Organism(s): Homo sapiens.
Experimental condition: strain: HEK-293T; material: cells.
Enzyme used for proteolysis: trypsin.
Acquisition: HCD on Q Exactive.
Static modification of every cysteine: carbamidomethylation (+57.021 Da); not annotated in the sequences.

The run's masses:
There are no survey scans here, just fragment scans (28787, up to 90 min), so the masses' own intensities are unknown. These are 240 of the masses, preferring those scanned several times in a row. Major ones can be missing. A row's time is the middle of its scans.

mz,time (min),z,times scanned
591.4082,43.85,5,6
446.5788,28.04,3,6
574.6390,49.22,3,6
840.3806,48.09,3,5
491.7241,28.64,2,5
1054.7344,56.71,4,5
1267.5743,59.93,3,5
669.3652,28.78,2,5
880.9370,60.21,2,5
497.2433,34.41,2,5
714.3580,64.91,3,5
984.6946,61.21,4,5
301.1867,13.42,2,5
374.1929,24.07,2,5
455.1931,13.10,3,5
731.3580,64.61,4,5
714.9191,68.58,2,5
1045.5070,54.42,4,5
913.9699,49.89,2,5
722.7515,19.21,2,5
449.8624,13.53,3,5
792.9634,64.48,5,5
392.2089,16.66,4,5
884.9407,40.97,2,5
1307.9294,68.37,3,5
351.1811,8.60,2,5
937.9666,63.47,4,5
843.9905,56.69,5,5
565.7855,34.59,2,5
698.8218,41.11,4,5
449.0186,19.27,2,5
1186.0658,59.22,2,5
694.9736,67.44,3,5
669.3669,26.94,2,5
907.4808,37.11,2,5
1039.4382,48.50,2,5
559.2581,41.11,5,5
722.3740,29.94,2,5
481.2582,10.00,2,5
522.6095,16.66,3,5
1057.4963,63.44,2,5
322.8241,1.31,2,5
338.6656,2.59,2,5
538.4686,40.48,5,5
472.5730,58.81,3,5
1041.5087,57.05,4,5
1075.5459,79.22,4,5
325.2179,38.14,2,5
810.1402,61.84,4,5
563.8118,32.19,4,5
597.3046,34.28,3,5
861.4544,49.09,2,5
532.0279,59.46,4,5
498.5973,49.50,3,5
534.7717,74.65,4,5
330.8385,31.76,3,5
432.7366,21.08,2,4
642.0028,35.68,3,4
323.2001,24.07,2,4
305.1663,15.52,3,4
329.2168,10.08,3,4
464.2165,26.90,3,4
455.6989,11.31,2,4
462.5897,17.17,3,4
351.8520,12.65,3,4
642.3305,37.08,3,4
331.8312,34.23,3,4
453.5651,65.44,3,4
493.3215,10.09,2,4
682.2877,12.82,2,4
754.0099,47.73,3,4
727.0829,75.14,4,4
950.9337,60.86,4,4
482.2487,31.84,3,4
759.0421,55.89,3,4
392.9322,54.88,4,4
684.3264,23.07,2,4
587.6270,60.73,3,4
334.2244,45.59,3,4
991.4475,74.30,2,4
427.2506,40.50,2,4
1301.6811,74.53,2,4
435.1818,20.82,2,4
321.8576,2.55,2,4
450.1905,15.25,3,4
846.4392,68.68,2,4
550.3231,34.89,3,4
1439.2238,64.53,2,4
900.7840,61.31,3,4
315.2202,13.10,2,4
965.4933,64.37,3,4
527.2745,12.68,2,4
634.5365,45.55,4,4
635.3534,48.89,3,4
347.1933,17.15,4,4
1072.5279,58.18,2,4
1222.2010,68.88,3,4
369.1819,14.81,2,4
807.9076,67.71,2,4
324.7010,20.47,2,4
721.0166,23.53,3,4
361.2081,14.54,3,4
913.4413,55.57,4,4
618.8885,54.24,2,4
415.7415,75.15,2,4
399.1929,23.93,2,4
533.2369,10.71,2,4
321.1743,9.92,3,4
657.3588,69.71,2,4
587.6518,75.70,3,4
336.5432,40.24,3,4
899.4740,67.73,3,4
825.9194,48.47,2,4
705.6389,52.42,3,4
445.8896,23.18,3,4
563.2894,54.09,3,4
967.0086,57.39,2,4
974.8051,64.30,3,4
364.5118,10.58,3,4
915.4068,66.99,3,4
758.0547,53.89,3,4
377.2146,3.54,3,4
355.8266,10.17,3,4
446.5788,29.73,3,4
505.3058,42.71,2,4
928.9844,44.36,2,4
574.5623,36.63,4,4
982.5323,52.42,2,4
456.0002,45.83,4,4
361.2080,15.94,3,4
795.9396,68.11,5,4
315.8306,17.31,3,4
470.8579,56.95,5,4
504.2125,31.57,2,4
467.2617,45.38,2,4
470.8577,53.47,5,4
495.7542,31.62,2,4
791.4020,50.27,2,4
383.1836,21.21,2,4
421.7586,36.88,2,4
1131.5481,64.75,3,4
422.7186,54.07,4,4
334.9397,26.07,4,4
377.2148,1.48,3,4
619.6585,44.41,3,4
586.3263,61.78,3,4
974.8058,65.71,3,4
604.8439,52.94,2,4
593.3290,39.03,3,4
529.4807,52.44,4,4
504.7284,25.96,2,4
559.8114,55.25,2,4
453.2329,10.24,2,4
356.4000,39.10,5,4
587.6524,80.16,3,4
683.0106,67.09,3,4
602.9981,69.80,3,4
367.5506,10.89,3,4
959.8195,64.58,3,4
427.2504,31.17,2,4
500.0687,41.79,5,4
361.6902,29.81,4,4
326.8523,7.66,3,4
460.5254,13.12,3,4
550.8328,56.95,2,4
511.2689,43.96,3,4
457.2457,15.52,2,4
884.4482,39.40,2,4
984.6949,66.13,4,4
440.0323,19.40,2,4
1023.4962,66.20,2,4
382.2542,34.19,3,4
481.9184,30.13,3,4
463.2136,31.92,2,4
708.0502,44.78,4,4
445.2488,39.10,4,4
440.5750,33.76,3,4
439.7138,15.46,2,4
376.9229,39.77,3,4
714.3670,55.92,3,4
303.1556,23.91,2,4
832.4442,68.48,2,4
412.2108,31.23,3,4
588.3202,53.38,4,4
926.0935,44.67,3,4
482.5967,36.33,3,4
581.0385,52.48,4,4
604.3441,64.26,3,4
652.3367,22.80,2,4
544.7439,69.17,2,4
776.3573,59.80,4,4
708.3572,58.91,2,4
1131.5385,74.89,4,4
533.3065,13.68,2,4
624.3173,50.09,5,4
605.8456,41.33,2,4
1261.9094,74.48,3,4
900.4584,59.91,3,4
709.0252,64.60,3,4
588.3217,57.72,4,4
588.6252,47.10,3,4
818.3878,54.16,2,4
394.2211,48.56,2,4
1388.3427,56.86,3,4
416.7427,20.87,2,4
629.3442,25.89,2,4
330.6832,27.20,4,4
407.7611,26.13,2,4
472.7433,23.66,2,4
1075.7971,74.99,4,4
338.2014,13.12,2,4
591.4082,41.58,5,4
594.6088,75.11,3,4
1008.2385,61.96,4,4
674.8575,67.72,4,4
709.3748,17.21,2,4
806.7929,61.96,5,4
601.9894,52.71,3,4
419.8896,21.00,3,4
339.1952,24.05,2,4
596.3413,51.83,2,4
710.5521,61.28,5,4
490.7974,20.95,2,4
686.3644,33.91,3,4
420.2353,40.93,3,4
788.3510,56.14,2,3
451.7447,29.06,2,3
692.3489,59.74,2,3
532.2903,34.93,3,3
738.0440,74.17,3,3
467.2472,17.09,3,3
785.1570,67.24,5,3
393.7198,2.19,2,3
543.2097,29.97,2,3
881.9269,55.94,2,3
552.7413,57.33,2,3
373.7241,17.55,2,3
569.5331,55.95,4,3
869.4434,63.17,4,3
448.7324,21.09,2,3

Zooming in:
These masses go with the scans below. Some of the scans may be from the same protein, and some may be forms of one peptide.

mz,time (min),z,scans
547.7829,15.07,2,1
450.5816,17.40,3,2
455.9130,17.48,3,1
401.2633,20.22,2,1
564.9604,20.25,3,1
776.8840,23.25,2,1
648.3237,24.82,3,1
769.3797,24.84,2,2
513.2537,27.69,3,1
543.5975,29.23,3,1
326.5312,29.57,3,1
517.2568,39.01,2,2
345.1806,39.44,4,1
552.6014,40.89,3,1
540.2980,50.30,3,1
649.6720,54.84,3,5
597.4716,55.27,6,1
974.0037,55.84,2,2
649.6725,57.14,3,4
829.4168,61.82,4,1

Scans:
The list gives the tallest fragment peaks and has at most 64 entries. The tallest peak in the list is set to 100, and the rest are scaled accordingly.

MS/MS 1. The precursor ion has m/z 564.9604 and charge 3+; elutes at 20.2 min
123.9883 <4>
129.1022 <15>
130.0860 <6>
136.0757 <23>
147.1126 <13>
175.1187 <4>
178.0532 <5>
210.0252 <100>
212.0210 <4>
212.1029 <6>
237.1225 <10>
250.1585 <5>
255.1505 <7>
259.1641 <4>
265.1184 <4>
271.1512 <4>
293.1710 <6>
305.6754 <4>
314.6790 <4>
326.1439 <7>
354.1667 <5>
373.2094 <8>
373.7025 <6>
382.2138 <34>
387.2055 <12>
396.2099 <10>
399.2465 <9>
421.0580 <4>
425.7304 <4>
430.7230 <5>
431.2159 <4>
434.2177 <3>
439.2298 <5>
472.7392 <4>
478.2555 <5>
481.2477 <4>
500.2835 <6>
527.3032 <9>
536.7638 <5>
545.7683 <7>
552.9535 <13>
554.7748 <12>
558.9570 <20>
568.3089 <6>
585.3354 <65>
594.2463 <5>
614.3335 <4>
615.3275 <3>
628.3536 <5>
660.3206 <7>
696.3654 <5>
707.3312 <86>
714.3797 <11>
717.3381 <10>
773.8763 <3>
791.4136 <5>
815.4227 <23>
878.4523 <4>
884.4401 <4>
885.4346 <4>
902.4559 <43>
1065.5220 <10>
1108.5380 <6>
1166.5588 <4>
Candidates:
  RNKQTYSTEPNNLK, probability 0.99
Assignments: 129.1022: y1-H2O, 130.0860: y1-NH3, 136.0757: Imm-Y, 147.1126: y1, 212.1029: internal-PN, 237.1225: internal-TY-CO, 255.1505: b4-H2O++, 265.1184: internal-TY, 271.1512: b2, 293.1710: y5++, 305.6754: b5-H2O++, 314.6790: b5++, 326.1439: internal-PNN, 382.2138: b3-NH3, 387.2055: b6-H2O++, 396.2099: b6++, 399.2465: b3, 430.7230: b7-H2O++, 431.2159: b7-NH3++, 439.2298: internal-PNNL, 481.2477: b8-H2O++, 527.3032: b4, 545.7683: b9-H2O++, 554.7748: b9++, 558.9570: precursor-H2O+++, 568.3089: y5-NH3, 585.3354: y5, 628.3536: b5, 660.3206: b11++, 696.3654: y6-H2O, 714.3797: y6, 717.3381: b12++, 773.8763: b13++, 791.4136: b6, 815.4227: y7, 878.4523: b7, 884.4401: y8-H2O, 885.4346: y8-NH3, 902.4559: y8, 1065.5220: y9, 1108.5380: b9, 1166.5588: y10

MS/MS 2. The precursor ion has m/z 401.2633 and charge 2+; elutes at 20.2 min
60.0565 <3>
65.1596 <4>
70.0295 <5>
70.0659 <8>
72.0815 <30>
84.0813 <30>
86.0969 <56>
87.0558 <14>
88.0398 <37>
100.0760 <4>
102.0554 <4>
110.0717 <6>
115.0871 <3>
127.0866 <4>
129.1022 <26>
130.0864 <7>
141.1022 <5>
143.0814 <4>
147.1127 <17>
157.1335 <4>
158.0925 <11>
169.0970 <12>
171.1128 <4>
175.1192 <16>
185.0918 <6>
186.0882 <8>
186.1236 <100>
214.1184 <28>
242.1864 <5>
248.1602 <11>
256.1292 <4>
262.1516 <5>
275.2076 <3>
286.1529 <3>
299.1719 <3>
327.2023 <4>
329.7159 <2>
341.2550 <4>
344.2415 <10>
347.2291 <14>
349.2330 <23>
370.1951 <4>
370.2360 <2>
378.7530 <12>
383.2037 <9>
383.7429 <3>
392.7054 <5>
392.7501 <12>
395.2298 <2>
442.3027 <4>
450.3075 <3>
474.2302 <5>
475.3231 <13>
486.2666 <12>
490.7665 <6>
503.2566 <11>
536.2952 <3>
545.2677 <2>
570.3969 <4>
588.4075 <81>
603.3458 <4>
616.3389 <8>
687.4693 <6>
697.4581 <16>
Candidates:
  NVLKVTK, probability 0.99
Assignments: 72.0815: Imm-V, 84.0813: Imm-K-NH3, 86.0969: Imm-L/I, 87.0558: a1, 129.1022: y1-H2O, 130.0864: y1-NH3, 147.1127: y1, 186.1236: a2, 214.1184: b2, 242.1864: internal-LK, 248.1602: y2, 327.2023: b3, 341.2550: internal-VLK, 344.2415: y6++, 347.2291: y3, 392.7501: precursor-NH3++, 442.3027: internal-LKVT, 475.3231: y4, 570.3969: y5-H2O, 588.4075: y5, 687.4693: y6

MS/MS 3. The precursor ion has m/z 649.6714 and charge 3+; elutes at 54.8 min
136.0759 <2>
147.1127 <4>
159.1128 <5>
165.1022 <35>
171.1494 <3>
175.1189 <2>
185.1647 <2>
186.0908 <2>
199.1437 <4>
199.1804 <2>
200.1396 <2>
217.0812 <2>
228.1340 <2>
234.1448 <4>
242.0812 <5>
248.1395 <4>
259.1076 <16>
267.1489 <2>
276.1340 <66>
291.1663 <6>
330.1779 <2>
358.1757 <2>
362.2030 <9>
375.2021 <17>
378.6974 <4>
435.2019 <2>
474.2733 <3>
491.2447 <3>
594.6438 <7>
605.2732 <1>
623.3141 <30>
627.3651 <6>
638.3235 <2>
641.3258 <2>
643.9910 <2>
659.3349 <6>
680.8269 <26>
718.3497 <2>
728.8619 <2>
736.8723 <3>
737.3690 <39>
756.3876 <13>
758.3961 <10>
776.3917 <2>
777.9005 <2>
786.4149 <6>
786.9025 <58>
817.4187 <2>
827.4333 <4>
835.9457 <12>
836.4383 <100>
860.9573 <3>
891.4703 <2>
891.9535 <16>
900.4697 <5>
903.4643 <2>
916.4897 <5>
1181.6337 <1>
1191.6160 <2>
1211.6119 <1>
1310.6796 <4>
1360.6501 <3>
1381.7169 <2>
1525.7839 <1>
Candidates:
  FQVVINGREFPPAEAGSK as its M+1 isotope, probability 0.90
Assignments: 147.1127: y1, 171.1494: internal-VV-CO, 199.1437: internal-VV, 200.1396: internal-QV-CO, 228.1340: internal-QV, 234.1448: y2, 248.1395: a2, 259.1076: b2-NH3, 276.1340: b2, 291.1663: y3, 358.1757: b3-NH3, 362.2030: y4, 375.2021: b3, 378.6974: y8++, 474.2733: b4, 491.2447: y5, 623.3141: y12++, 641.3258: y7-H2O, 659.3349: y7, 736.8723: y14++, 737.3690: y14++ M+1, 756.3876: y8, 777.9005: y15-NH3++, 786.4149: y15++, 827.4333: y16-NH3++, 835.9457: y16++, 891.4703: y17-NH3++, 903.4643: y9

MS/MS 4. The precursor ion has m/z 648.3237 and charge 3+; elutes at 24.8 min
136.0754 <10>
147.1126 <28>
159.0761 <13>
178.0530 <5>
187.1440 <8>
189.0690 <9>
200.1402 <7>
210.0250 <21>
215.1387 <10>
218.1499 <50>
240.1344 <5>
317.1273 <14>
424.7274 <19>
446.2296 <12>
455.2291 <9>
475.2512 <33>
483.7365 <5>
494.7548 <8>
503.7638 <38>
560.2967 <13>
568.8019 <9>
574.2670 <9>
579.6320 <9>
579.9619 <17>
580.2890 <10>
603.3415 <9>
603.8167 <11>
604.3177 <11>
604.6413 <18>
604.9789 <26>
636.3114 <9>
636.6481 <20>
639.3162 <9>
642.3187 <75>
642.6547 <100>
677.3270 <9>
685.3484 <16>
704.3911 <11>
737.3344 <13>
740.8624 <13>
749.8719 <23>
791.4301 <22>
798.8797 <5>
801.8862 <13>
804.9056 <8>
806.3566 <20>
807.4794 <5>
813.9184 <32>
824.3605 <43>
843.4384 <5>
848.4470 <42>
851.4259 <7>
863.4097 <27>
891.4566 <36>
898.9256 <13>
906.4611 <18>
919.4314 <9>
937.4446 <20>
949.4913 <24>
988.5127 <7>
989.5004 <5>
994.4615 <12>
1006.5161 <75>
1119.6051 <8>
Candidates:
  MGQKEYSIGTGSTKQEAK, probability 0.99
Assignments: 136.0754: Imm-Y, 147.1126: y1, 159.0761: internal-GT, 189.0690: b2, 200.1402: y2-H2O, 218.1499: y2, 317.1273: b3, 424.7274: y8++, 475.2512: y4, 494.7548: y10-H2O++, 503.7638: y10++, 560.2967: y11++, 574.2670: b5, 603.3415: y5, 603.8167: y12++, 604.3177: y12++ M+1, 604.6413: y17+++, 604.9789: y17+++ M+1, 642.3187: precursor-H2O+++, 642.6547: precursor-NH3+++, 685.3484: y13++, 704.3911: y6, 737.3344: b6, 740.8624: y14-H2O++, 749.8719: y14++, 791.4301: y7, 798.8797: b15++, 804.9056: y15-H2O++, 806.3566: b7-H2O, 813.9184: y15++, 824.3605: b7, 848.4470: y8, 863.4097: b16++, 898.9256: b17++, 906.4611: y17++, 919.4314: b8-H2O, 937.4446: b8, 949.4913: y9, 988.5127: y10-H2O, 989.5004: y10-NH3, 994.4615: b9, 1006.5161: y10, 1119.6051: y11

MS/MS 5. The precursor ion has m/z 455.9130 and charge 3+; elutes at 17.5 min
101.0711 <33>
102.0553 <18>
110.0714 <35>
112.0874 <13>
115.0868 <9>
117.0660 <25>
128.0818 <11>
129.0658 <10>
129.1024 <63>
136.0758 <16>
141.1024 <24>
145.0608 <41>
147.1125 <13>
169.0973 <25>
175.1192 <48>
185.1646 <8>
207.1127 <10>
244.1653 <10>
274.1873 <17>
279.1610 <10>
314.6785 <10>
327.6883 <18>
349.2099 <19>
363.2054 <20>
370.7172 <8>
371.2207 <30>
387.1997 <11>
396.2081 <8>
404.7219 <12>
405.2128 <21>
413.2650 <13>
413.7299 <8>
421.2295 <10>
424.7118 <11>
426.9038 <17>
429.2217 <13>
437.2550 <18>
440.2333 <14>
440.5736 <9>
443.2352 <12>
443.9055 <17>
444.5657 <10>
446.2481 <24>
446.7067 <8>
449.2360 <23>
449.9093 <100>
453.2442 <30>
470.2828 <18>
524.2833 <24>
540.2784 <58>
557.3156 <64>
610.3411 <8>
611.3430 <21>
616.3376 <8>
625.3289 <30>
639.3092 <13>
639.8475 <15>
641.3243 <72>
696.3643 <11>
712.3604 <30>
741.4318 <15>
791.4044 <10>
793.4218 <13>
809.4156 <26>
Candidates: none found

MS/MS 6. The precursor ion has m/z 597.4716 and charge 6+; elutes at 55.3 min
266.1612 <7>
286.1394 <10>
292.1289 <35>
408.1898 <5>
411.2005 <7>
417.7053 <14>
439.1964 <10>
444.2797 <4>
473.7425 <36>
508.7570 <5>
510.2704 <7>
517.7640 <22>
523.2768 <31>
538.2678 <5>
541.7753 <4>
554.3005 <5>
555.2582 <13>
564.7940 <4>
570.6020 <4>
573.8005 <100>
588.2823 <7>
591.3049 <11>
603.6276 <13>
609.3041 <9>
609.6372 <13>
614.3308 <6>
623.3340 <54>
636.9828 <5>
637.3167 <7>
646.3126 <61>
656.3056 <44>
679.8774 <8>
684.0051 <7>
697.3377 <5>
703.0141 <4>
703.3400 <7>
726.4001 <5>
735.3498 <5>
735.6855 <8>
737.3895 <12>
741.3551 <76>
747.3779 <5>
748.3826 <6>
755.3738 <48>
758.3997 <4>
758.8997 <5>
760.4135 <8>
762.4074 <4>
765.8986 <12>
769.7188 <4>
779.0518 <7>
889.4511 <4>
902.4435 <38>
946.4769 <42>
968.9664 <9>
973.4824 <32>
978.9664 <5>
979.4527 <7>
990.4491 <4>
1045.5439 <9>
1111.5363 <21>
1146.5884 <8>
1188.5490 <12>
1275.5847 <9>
Candidates:
  HKNMSVHLSPCFRDVQIGDIVTVGECRPLSK, probability 0.99
Assignments: 266.1612: b2, 286.1394: internal-IGD, 417.7053: b7++, 444.2797: y4, 473.7425: y8++, 508.7570: b9-H2O++, 517.7640: b9++, 523.2768: y9++, 564.7940: y10-H2O++, 570.6020: b14+++, 573.8005: y10++, 603.6276: b15+++, 614.3308: y11-H2O++, 623.3340: y11++, 679.8774: y12++, 684.0051: b17+++, 697.3377: b6, 703.0141: b18+++, 737.3895: y13++, 741.3551: b19+++, 760.4135: y6, 765.8986: y14++, 779.0518: b20+++, 889.4511: y7, 946.4769: y8, 968.9664: b16++, 1045.5439: y9, 1111.5363: b19++, 1146.5884: y10

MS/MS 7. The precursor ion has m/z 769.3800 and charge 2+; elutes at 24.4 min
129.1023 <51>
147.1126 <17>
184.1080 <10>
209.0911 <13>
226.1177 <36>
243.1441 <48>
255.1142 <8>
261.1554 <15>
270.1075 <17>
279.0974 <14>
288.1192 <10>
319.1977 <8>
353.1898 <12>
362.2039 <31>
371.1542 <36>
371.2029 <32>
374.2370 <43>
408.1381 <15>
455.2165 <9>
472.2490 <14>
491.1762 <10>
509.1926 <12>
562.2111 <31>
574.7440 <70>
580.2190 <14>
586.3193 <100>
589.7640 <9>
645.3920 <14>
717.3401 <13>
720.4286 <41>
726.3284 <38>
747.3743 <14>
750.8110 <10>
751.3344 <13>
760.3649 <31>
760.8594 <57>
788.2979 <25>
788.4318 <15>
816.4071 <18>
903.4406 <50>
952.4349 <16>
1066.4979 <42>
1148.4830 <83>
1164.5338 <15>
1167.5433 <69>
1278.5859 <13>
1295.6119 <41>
Candidates:
  NKQTYSTEPN[+0.9840]NLK, probability 0.98
Assignments: 129.1023: y1-H2O, 147.1126: y1, 226.1177: b2-NH3, 243.1441: b2, 353.1898: b3-H2O, 371.2029: b3, 374.2370: y3, 472.2490: b4, 586.3193: y5, 760.3649: precursor-H2O++, 760.8594: precursor-NH3++, 816.4071: y7, 903.4406: y8, 952.4349: b8, 1066.4979: y9, 1167.5433: y10, 1278.5859: y11-NH3, 1295.6119: y11

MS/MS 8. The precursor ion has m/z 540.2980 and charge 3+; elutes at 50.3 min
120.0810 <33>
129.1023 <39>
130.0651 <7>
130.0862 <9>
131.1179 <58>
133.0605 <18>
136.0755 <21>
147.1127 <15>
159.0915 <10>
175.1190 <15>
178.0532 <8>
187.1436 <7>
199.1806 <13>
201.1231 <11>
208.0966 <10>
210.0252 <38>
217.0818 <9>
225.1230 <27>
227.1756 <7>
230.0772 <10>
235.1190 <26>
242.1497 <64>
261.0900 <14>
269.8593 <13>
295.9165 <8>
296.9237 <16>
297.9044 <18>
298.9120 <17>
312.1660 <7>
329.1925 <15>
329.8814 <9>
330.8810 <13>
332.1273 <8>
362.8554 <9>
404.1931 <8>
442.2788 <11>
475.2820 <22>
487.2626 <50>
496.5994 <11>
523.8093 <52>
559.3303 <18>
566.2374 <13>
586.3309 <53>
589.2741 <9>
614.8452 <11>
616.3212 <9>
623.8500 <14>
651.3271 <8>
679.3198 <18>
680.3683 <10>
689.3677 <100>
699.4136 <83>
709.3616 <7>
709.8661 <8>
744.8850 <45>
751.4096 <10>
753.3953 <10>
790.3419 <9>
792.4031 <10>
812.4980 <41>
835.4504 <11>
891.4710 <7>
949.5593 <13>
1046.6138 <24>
Candidates:
  LQMEAPHIIVGTPGR, probability 0.99
Assignments: 175.1190: y1, 199.1806: internal-II-CO, 225.1230: b2-NH3, 227.1756: internal-II, 235.1190: internal-PH, 242.1497: b2, 261.0900: internal-ME, 312.1660: y3-NH3, 329.1925: y3, 332.1273: internal-MEA, 404.1931: b7++, 475.2820: y9++, 487.2626: y5, 523.8093: y10++, 559.3303: y11++, 586.3309: y6, 614.8452: y12-H2O++, 623.8500: y12++, 680.3683: y13-H2O++, 689.3677: y13++, 699.4136: y7, 744.8850: y14-NH3++, 753.3953: y14++, 812.4980: y8, 949.5593: y9, 1046.6138: y10

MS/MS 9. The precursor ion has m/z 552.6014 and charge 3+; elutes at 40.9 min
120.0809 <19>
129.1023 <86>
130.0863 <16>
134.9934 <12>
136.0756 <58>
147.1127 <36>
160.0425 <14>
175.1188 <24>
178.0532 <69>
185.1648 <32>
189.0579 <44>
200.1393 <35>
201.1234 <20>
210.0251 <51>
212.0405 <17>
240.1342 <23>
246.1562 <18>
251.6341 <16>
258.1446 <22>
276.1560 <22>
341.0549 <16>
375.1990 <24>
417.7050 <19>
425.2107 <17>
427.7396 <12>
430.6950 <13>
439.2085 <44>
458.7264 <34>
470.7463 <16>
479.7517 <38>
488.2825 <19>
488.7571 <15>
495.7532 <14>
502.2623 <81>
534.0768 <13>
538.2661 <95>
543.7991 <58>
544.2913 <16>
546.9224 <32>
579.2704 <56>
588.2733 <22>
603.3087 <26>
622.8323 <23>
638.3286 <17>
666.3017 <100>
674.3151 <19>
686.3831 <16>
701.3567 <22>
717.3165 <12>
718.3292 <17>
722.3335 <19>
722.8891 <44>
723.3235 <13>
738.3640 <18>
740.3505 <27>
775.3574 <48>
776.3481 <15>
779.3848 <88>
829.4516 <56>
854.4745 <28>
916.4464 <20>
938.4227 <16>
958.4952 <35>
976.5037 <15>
Candidates:
  HK[+43.0058]NMSVHLSPCFR, probability 0.45
  [+43.0058]-HKNMSVHLSPCFR, probability 0.30
Assignments under the best match: 120.0809: Imm-F, 175.1188: y1, 430.6950: b7-NH3++, 439.2085: b7++, 458.7264: y7++, 495.7532: b8++, 546.9224: precursor-NH3+++, 579.2704: y4, 666.3017: y5, 674.3151: y11++, 722.3335: b6-H2O, 723.3235: b6-NH3, 740.3505: b6, 779.3848: y6, 916.4464: y7

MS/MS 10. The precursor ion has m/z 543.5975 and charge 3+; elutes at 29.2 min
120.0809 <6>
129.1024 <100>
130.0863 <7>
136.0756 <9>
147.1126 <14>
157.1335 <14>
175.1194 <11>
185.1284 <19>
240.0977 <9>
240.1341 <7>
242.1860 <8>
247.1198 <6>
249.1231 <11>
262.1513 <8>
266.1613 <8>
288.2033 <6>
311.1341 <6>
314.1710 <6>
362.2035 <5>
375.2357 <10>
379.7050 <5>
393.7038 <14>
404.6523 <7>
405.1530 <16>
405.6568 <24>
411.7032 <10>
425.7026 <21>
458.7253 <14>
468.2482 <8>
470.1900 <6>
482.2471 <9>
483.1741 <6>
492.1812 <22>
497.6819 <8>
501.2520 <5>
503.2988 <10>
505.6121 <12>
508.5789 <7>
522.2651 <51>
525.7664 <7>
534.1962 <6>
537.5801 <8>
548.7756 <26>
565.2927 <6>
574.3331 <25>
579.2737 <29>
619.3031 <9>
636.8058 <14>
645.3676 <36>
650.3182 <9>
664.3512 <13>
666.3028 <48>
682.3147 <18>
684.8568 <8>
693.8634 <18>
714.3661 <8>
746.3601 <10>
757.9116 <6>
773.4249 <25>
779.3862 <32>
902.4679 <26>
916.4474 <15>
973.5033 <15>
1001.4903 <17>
Candidates:
  HKNM[+15.9949]SVHLSPCFR, probability 0.99
Assignments: 120.0809: Imm-F, 175.1194: y1, 266.1613: b2, 425.7026: b7++, 458.7253: y7++, 482.2471: b8++, 522.2651: precursor-CH4SO+++, 525.7664: b9++, 579.2737: y4, 650.3182: y11-CH4SO++, 666.3028: y5, 682.3147: y11++, 714.3661: y12-CH4SO++, 746.3601: y12++, 779.3862: y6, 916.4474: y7

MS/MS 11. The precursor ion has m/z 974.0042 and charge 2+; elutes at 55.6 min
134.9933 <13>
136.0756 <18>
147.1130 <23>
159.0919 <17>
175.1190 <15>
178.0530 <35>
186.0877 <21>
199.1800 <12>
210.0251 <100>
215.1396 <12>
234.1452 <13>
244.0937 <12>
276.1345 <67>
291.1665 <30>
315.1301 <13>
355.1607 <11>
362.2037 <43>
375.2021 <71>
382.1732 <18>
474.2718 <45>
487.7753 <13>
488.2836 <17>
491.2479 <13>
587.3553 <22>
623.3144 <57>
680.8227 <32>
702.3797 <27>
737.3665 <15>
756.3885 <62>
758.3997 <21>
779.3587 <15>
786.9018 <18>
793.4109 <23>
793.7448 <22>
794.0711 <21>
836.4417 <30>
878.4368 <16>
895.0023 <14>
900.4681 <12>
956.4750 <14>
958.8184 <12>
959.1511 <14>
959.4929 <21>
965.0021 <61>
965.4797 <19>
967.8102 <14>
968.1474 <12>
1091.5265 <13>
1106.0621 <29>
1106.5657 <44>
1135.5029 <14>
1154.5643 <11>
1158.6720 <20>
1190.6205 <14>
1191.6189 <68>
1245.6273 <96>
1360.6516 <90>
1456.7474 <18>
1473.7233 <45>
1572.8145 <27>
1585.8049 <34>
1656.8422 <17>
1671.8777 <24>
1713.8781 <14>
Candidates:
  FQVVINGREFPPAEAGSK as its M+1 isotope, probability 0.90
Assignments: 147.1130: y1, 234.1452: y2, 276.1345: b2, 291.1665: y3, 362.2037: y4, 375.2021: b3, 474.2718: b4, 491.2479: y5, 587.3553: b5, 623.3144: y12++, 756.3885: y8, 965.0021: precursor-NH3++, 1245.6273: y12

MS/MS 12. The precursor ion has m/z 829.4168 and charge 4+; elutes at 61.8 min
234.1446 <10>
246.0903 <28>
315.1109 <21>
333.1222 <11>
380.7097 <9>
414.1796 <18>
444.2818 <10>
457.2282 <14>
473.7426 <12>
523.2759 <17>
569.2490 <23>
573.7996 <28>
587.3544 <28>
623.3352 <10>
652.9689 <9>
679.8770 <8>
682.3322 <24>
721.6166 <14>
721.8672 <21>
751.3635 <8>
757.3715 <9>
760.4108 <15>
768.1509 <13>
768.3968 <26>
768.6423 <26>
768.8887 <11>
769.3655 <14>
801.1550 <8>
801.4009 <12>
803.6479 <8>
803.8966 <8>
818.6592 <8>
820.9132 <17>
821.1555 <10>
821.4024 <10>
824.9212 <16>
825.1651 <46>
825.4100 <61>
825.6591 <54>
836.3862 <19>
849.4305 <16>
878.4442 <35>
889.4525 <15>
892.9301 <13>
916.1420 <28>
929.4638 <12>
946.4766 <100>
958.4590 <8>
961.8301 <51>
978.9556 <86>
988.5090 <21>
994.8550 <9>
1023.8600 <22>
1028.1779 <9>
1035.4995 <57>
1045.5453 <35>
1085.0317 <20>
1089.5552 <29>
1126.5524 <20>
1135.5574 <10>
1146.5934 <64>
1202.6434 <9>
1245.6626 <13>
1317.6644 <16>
Relative to scan 6, this peptide measures about 265.15 Da lighter. Shared peaks include scan 6's y8, y8++, y9, y9++, y10, y10++, y11++ and y12++. Shifted by that mass, divided by the ion's charge: that scan's b16++ to 836.3862 (b14++ here), b19++ to 978.9556 (b17++ here), b19+++ to 652.9689 (b17+++ here).
Candidates:
  NMSVHLSPCFRDVQIGDIVTVGECRPLSK, probability 0.99
Assignments: 234.1446: y2, 246.0903: b2, 315.1109: b3-H2O, 333.1222: b3, 380.7097: y6++, 414.1796: b4-H2O, 444.2818: y4, 473.7426: y8++, 523.2759: y9++, 569.2490: b5, 573.7996: y10++, 623.3352: y11++, 652.9689: b17+++, 679.8770: y12++, 682.3322: b6, 757.3715: b20+++, 760.4108: y6, 769.3655: b7, 824.9212: precursor-H2O++++, 825.1651: precursor-NH3++++, 825.4100: precursor-NH3++++ M+1, 825.6591: precursor-NH3++++ M+2, 836.3862: b14++, 849.4305: y22+++, 878.4442: y23+++, 889.4525: y7, 892.9301: b15++, 916.1420: y24+++, 946.4766: y8, 961.8301: y25+++, 978.9556: b17++, 994.8550: y26+++, 1023.8600: y27+++, 1035.4995: b18++, 1045.5453: y9, 1085.0317: b19++, 1126.5524: b20-H2O++, 1135.5574: b20++, 1146.5934: y10, 1245.6626: y11

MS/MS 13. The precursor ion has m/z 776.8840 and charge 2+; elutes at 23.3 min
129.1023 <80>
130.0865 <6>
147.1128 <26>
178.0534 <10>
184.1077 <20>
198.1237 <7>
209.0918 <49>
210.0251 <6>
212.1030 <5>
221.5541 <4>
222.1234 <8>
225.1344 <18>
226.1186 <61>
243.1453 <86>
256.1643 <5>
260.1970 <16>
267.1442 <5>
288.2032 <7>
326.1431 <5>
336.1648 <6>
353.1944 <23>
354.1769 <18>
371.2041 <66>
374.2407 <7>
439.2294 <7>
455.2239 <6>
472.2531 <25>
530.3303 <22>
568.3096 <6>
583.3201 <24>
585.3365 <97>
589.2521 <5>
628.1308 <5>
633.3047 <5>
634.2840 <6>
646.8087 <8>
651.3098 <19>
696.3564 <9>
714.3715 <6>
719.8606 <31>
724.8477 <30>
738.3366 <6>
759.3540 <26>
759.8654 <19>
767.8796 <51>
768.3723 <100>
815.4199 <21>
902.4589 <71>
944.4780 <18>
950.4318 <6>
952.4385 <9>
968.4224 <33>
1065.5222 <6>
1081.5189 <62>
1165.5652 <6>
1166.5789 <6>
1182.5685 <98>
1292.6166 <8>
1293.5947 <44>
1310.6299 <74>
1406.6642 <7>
Candidates: unknown

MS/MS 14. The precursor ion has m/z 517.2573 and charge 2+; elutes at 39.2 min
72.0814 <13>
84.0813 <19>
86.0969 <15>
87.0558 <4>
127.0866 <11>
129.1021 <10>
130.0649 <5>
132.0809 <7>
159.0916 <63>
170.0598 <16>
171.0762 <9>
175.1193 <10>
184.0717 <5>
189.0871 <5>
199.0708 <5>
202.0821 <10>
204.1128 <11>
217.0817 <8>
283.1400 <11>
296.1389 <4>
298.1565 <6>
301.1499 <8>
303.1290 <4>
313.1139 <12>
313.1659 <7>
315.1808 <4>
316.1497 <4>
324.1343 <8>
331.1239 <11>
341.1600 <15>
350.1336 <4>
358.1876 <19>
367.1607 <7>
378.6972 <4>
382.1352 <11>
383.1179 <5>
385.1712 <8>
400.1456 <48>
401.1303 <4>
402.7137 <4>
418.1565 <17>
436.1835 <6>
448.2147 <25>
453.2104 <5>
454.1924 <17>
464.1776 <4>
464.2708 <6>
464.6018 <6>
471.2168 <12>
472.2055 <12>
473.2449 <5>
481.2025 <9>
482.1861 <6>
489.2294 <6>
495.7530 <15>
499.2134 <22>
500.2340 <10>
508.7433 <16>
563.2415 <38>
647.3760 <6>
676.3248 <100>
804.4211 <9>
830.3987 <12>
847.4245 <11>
Candidates:
  WK[+43.0058]IDGSER, probability 0.85
Assignments: 86.0969: Imm-L/I, 159.0916: Imm-W, 175.1193: y1, 189.0871: internal-SE-CO, 199.0708: internal-SE-H2O, 217.0817: internal-SE, 341.1600: b2-NH3, 358.1876: b2, 448.2147: y4, 508.7433: precursor-NH3++, 563.2415: y5, 676.3248: y6, 830.3987: y7-NH3, 847.4245: y7

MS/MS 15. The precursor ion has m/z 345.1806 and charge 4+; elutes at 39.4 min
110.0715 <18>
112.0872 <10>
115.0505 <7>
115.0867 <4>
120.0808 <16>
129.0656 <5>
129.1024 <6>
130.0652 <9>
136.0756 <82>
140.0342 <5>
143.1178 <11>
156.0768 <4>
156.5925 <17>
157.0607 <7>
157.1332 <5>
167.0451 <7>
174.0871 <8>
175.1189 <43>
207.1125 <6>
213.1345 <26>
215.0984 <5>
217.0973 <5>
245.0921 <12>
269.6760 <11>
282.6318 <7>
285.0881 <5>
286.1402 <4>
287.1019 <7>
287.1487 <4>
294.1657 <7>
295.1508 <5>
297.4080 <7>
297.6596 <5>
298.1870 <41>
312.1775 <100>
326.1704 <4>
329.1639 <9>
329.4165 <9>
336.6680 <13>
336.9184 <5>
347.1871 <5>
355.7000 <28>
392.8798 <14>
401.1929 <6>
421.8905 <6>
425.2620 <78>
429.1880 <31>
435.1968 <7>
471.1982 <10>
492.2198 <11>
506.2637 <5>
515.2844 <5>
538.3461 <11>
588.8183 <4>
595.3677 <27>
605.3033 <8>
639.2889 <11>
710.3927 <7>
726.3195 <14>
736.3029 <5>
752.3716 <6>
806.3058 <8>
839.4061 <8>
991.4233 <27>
Candidates:
  NSFRYN[+0.9840]GLIHR, probability 0.99
Assignments: 110.0715: Imm-H, 112.0872: Imm-R-NH3, 120.0808: Imm-F, 136.0756: Imm-Y, 156.5925: y2++, 174.0871: a2, 175.1189: y1, 213.1345: y3++, 269.6760: y4++, 286.1402: internal-N[+0.9840]GL, 294.1657: y2-H2O, 295.1508: y2-NH3, 298.1870: y5++, 312.1775: y2, 347.1871: y6-NH3++, 355.7000: y6++, 392.8798: y9+++, 421.8905: y10+++, 425.2620: y3, 435.1968: internal-RYN[+0.9840], 492.2198: internal-RYN[+0.9840]G, 515.2844: y8++, 538.3461: y4, 588.8183: y9++, 595.3677: y5, 710.3927: y6

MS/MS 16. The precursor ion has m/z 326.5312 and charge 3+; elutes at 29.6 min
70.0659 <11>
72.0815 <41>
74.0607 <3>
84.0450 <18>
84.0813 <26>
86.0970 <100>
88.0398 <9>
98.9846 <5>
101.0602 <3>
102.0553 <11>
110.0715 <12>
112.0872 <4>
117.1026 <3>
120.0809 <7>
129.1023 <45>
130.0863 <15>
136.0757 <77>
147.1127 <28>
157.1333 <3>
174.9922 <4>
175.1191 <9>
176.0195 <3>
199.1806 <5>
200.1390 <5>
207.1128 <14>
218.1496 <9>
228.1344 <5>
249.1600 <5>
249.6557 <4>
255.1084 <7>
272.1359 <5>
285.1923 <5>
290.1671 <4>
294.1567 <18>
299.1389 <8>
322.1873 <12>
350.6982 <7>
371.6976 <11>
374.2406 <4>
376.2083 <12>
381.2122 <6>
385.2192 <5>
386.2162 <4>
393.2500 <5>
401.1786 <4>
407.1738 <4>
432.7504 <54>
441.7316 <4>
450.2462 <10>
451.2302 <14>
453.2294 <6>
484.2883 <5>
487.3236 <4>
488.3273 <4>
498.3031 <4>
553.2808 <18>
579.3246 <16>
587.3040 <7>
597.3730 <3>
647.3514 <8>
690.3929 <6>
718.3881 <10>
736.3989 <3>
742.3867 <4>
Candidates:
  LLRDVYAK, probability 0.99
Assignments: 72.0815: Imm-V, 74.0607: y1++, 84.0813: Imm-K-NH3, 86.0970: Imm-L/I, 88.0398: Imm-D, 112.0872: Imm-R-NH3, 129.1023: y1-H2O, 130.0863: y1-NH3, 136.0757: Imm-Y, 147.1127: y1, 199.1806: a2, 200.1390: y2-H2O, 218.1496: y2, 249.6557: b4++, 272.1359: internal-RD, 376.2083: y6++, 381.2122: y3, 385.2192: internal-LRD, 432.7504: y7++, 484.2883: internal-LRDV, 498.3031: b4, 597.3730: b5

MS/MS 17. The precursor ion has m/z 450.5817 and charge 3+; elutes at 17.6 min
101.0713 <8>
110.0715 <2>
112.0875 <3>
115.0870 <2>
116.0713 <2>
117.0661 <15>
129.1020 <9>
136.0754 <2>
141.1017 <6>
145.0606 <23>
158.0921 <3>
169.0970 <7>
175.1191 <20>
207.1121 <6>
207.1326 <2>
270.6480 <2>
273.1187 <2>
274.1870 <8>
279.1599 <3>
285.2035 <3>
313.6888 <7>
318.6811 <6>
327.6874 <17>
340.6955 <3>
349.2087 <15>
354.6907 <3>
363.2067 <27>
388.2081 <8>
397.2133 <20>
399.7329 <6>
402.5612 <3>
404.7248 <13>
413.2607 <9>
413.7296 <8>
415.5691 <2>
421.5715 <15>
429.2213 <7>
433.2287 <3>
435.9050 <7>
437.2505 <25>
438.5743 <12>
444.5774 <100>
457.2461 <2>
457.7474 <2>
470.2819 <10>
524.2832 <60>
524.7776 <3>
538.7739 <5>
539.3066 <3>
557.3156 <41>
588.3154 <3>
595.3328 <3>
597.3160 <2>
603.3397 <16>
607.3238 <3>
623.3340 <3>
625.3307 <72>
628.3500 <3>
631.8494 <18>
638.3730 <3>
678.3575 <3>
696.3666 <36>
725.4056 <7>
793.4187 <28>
Candidates:
  SGQRKPATSYVR, probability 0.99
Assignments: 101.0713: Imm-Q, 112.0875: Imm-R-NH3, 117.0661: a2, 136.0754: Imm-Y, 141.1017: internal-PA-CO, 145.0606: b2, 158.0921: y1-NH3, 169.0970: internal-PA, 175.1191: y1, 270.6480: b5-NH3++, 273.1187: b3, 274.1870: y2, 279.1599: b5++, 285.2035: internal-RK, 318.6811: b6-H2O++, 327.6874: b6++, 354.6907: b7-NH3++, 363.2067: b7++, 388.2081: y7-H2O++, 397.2133: y7++, 402.5612: y10+++, 404.7248: b8-H2O++, 413.2607: internal-QRK, 413.7296: b8++, 421.5715: y11+++, 429.2213: b4, 437.2505: y3, 444.5774: precursor-H2O+++, 457.2461: b9++, 457.7474: b9++ M+1, 470.2819: internal-GQRK, 524.2832: y4, 538.7739: b10++, 539.3066: y9++, 557.3156: b5, 588.3154: b11++, 603.3397: y10++, 607.3238: y5-H2O, 623.3340: y11-NH3++, 625.3307: y5, 631.8494: y11++, 678.3575: y6-H2O, 696.3666: y6, 725.4056: b7, 793.4187: y7

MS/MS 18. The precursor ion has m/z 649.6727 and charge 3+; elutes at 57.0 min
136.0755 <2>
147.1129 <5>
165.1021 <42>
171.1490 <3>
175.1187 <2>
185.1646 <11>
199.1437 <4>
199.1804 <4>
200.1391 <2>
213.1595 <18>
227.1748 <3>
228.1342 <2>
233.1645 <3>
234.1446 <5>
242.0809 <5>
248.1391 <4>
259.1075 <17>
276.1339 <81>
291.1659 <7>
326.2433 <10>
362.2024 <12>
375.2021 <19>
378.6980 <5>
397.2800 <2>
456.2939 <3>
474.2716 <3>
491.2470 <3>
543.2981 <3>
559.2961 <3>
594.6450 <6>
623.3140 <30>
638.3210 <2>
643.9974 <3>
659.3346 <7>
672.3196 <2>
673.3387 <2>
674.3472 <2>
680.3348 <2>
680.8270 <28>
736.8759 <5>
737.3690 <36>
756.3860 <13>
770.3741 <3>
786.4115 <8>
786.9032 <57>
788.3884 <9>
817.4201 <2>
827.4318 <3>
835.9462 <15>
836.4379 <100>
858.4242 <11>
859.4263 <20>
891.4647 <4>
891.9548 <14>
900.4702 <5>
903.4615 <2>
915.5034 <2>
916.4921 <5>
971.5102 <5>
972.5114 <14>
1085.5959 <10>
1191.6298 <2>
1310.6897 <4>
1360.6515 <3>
Candidates:
  FQVVINGREFPPAEAGSK as its M+1 isotope, probability 0.90
Assignments: 147.1129: y1, 234.1446: y2, 248.1391: a2, 259.1075: b2-NH3, 276.1339: b2, 291.1659: y3, 362.2024: y4, 375.2021: b3, 378.6980: y8++, 474.2716: b4, 491.2470: y5, 623.3140: y12++, 659.3346: y7, 680.3348: y13++, 736.8759: y14++, 756.3860: y8, 786.4115: y15++, 827.4318: y16-NH3++, 835.9462: y16++, 903.4615: y9

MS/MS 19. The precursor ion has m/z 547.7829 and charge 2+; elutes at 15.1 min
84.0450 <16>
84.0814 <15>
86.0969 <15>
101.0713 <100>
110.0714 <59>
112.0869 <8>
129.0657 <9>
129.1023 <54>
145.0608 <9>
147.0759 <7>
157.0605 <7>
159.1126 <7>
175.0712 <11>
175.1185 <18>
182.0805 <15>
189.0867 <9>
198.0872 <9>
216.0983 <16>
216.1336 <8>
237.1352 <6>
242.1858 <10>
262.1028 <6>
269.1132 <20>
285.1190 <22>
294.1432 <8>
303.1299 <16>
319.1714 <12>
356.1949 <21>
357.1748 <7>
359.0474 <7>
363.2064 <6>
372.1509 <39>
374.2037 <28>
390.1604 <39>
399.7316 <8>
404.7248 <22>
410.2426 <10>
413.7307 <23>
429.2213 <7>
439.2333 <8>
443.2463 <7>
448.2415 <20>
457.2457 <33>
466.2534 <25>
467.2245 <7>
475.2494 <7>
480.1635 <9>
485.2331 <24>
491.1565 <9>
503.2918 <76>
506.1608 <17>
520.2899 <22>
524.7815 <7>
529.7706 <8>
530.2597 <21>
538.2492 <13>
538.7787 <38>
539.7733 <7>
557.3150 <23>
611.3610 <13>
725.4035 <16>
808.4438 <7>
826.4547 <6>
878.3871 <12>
Relative to scan 17, this peptide measures about 255.17 Da lighter. Recurring here: that scan's b2, b4, b5, b7, b7++, b8++ and b9++. Moved by the same mass: scan 17's y3 to 182.0805 (y1 here), y4 to 269.1132 (y2 here), y7 to 538.2492 (y5 here).
Candidates:
  SGQRKPATSY, probability 0.99
Assignments: 84.0450: Imm-Q-NH3, 84.0814: Imm-K-NH3, 101.0713: Imm-Q, 112.0869: Imm-R-NH3, 145.0608: b2, 182.0805: y1, 269.1132: y2, 319.1714: b6-NH3++, 357.1748: internal-PATS, 363.2064: b7++, 404.7248: b8-H2O++, 413.7307: b8++, 429.2213: b4, 448.2415: b9-H2O++, 457.2457: b9++, 538.2492: y5, 538.7787: precursor-H2O++, 557.3150: b5, 725.4035: b7, 808.4438: b8-H2O, 826.4547: b8

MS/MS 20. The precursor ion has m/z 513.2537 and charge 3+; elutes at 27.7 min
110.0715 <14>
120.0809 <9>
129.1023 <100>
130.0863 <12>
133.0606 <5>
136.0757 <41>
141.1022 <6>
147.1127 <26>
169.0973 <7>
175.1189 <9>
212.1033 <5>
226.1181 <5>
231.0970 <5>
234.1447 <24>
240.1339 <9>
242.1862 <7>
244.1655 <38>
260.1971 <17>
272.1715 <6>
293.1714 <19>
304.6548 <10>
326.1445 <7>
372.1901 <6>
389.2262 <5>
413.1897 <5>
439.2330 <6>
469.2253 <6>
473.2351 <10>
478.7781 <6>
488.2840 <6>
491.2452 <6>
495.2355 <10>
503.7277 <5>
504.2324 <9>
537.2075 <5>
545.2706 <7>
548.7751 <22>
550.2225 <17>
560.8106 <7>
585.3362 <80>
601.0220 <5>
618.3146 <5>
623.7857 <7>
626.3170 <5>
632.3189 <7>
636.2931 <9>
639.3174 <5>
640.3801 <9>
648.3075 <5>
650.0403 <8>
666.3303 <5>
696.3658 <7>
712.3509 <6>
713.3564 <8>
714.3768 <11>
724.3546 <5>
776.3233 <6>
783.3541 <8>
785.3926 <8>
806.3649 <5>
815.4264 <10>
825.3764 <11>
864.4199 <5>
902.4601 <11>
Candidates:
  NKQ[+0.9840]TYSTEPNNLK, probability 0.50
  N[+0.9840]KQTYSTEPNNLK, probability 0.50
Assignments under the best match: 129.1023: y1-H2O, 130.0863: y1-NH3, 136.0757: Imm-Y, 147.1127: y1, 226.1181: b2-NH3, 242.1862: y2-H2O, 260.1971: y2, 293.1714: y5++, 326.1445: internal-PNN, 372.1901: b3, 439.2330: internal-PNNL, 473.2351: b4, 488.2840: y4, 585.3362: y5, 636.2931: b5, 648.3075: y11++, 696.3658: y6-H2O, 712.3509: y12++, 714.3768: y6, 806.3649: b7-H2O, 815.4264: y7, 902.4601: y8

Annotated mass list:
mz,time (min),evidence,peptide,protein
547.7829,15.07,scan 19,SGQRKPATSY,RPL28
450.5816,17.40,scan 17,SGQRKPATSYVR,RPL28
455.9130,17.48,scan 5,not assigned,-
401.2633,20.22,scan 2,NVLKVTK,RPS11
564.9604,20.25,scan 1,RNKQTYSTEPNNLK,RPL28
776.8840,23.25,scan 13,not assigned,-
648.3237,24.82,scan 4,MGQKEYSIGTGSTKQEAK,EIF2AK2
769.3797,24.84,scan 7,NKQTYSTEPN[+0.9840]NLK,RPL28
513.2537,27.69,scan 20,NKQ[+0.9840]TYSTEPNNLK (site uncertain),RPL28
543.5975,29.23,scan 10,HKNM[+15.9949]SVHLSPCFR,RPS11
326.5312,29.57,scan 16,LLRDVYAK,POLRMT
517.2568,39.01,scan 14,WK[+43.0058]IDGSER,-
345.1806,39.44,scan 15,NSFRYN[+0.9840]GLIHR,RPL28
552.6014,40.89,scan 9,HK[+43.0058]NMSVHLSPCFR (only a guess),"RPS11, if the peptide is right"
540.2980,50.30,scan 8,LQMEAPHIIVGTPGR,EIF4A1
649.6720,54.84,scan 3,FQVVINGREFPPAEAGSK as its M+1 isotope,ADAR
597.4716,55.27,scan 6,HKNMSVHLSPCFRDVQIGDIVTVGECRPLSK,RPS11
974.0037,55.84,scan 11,FQVVINGREFPPAEAGSK as its M+1 isotope,ADAR
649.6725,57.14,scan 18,FQVVINGREFPPAEAGSK as its M+1 isotope,ADAR
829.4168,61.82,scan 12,NMSVHLSPCFRDVQIGDIVTVGECRPLSK,RPS11

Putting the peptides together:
- Scans 1, 7, 15, 17, 19 and 20: 5 peptides of Large ribosomal subunit protein eL28 (RPL28, P46779). These scans cover residues 20-33, 36-46 and 68-79 of its 137 residues.
- Scans 2, 6, 10 and 12: 4 peptides of Small ribosomal subunit protein uS17 (RPS11, P62280). These scans cover residues 106-136 and 141-147 of its 158 residues. Scan 9 may belong here too.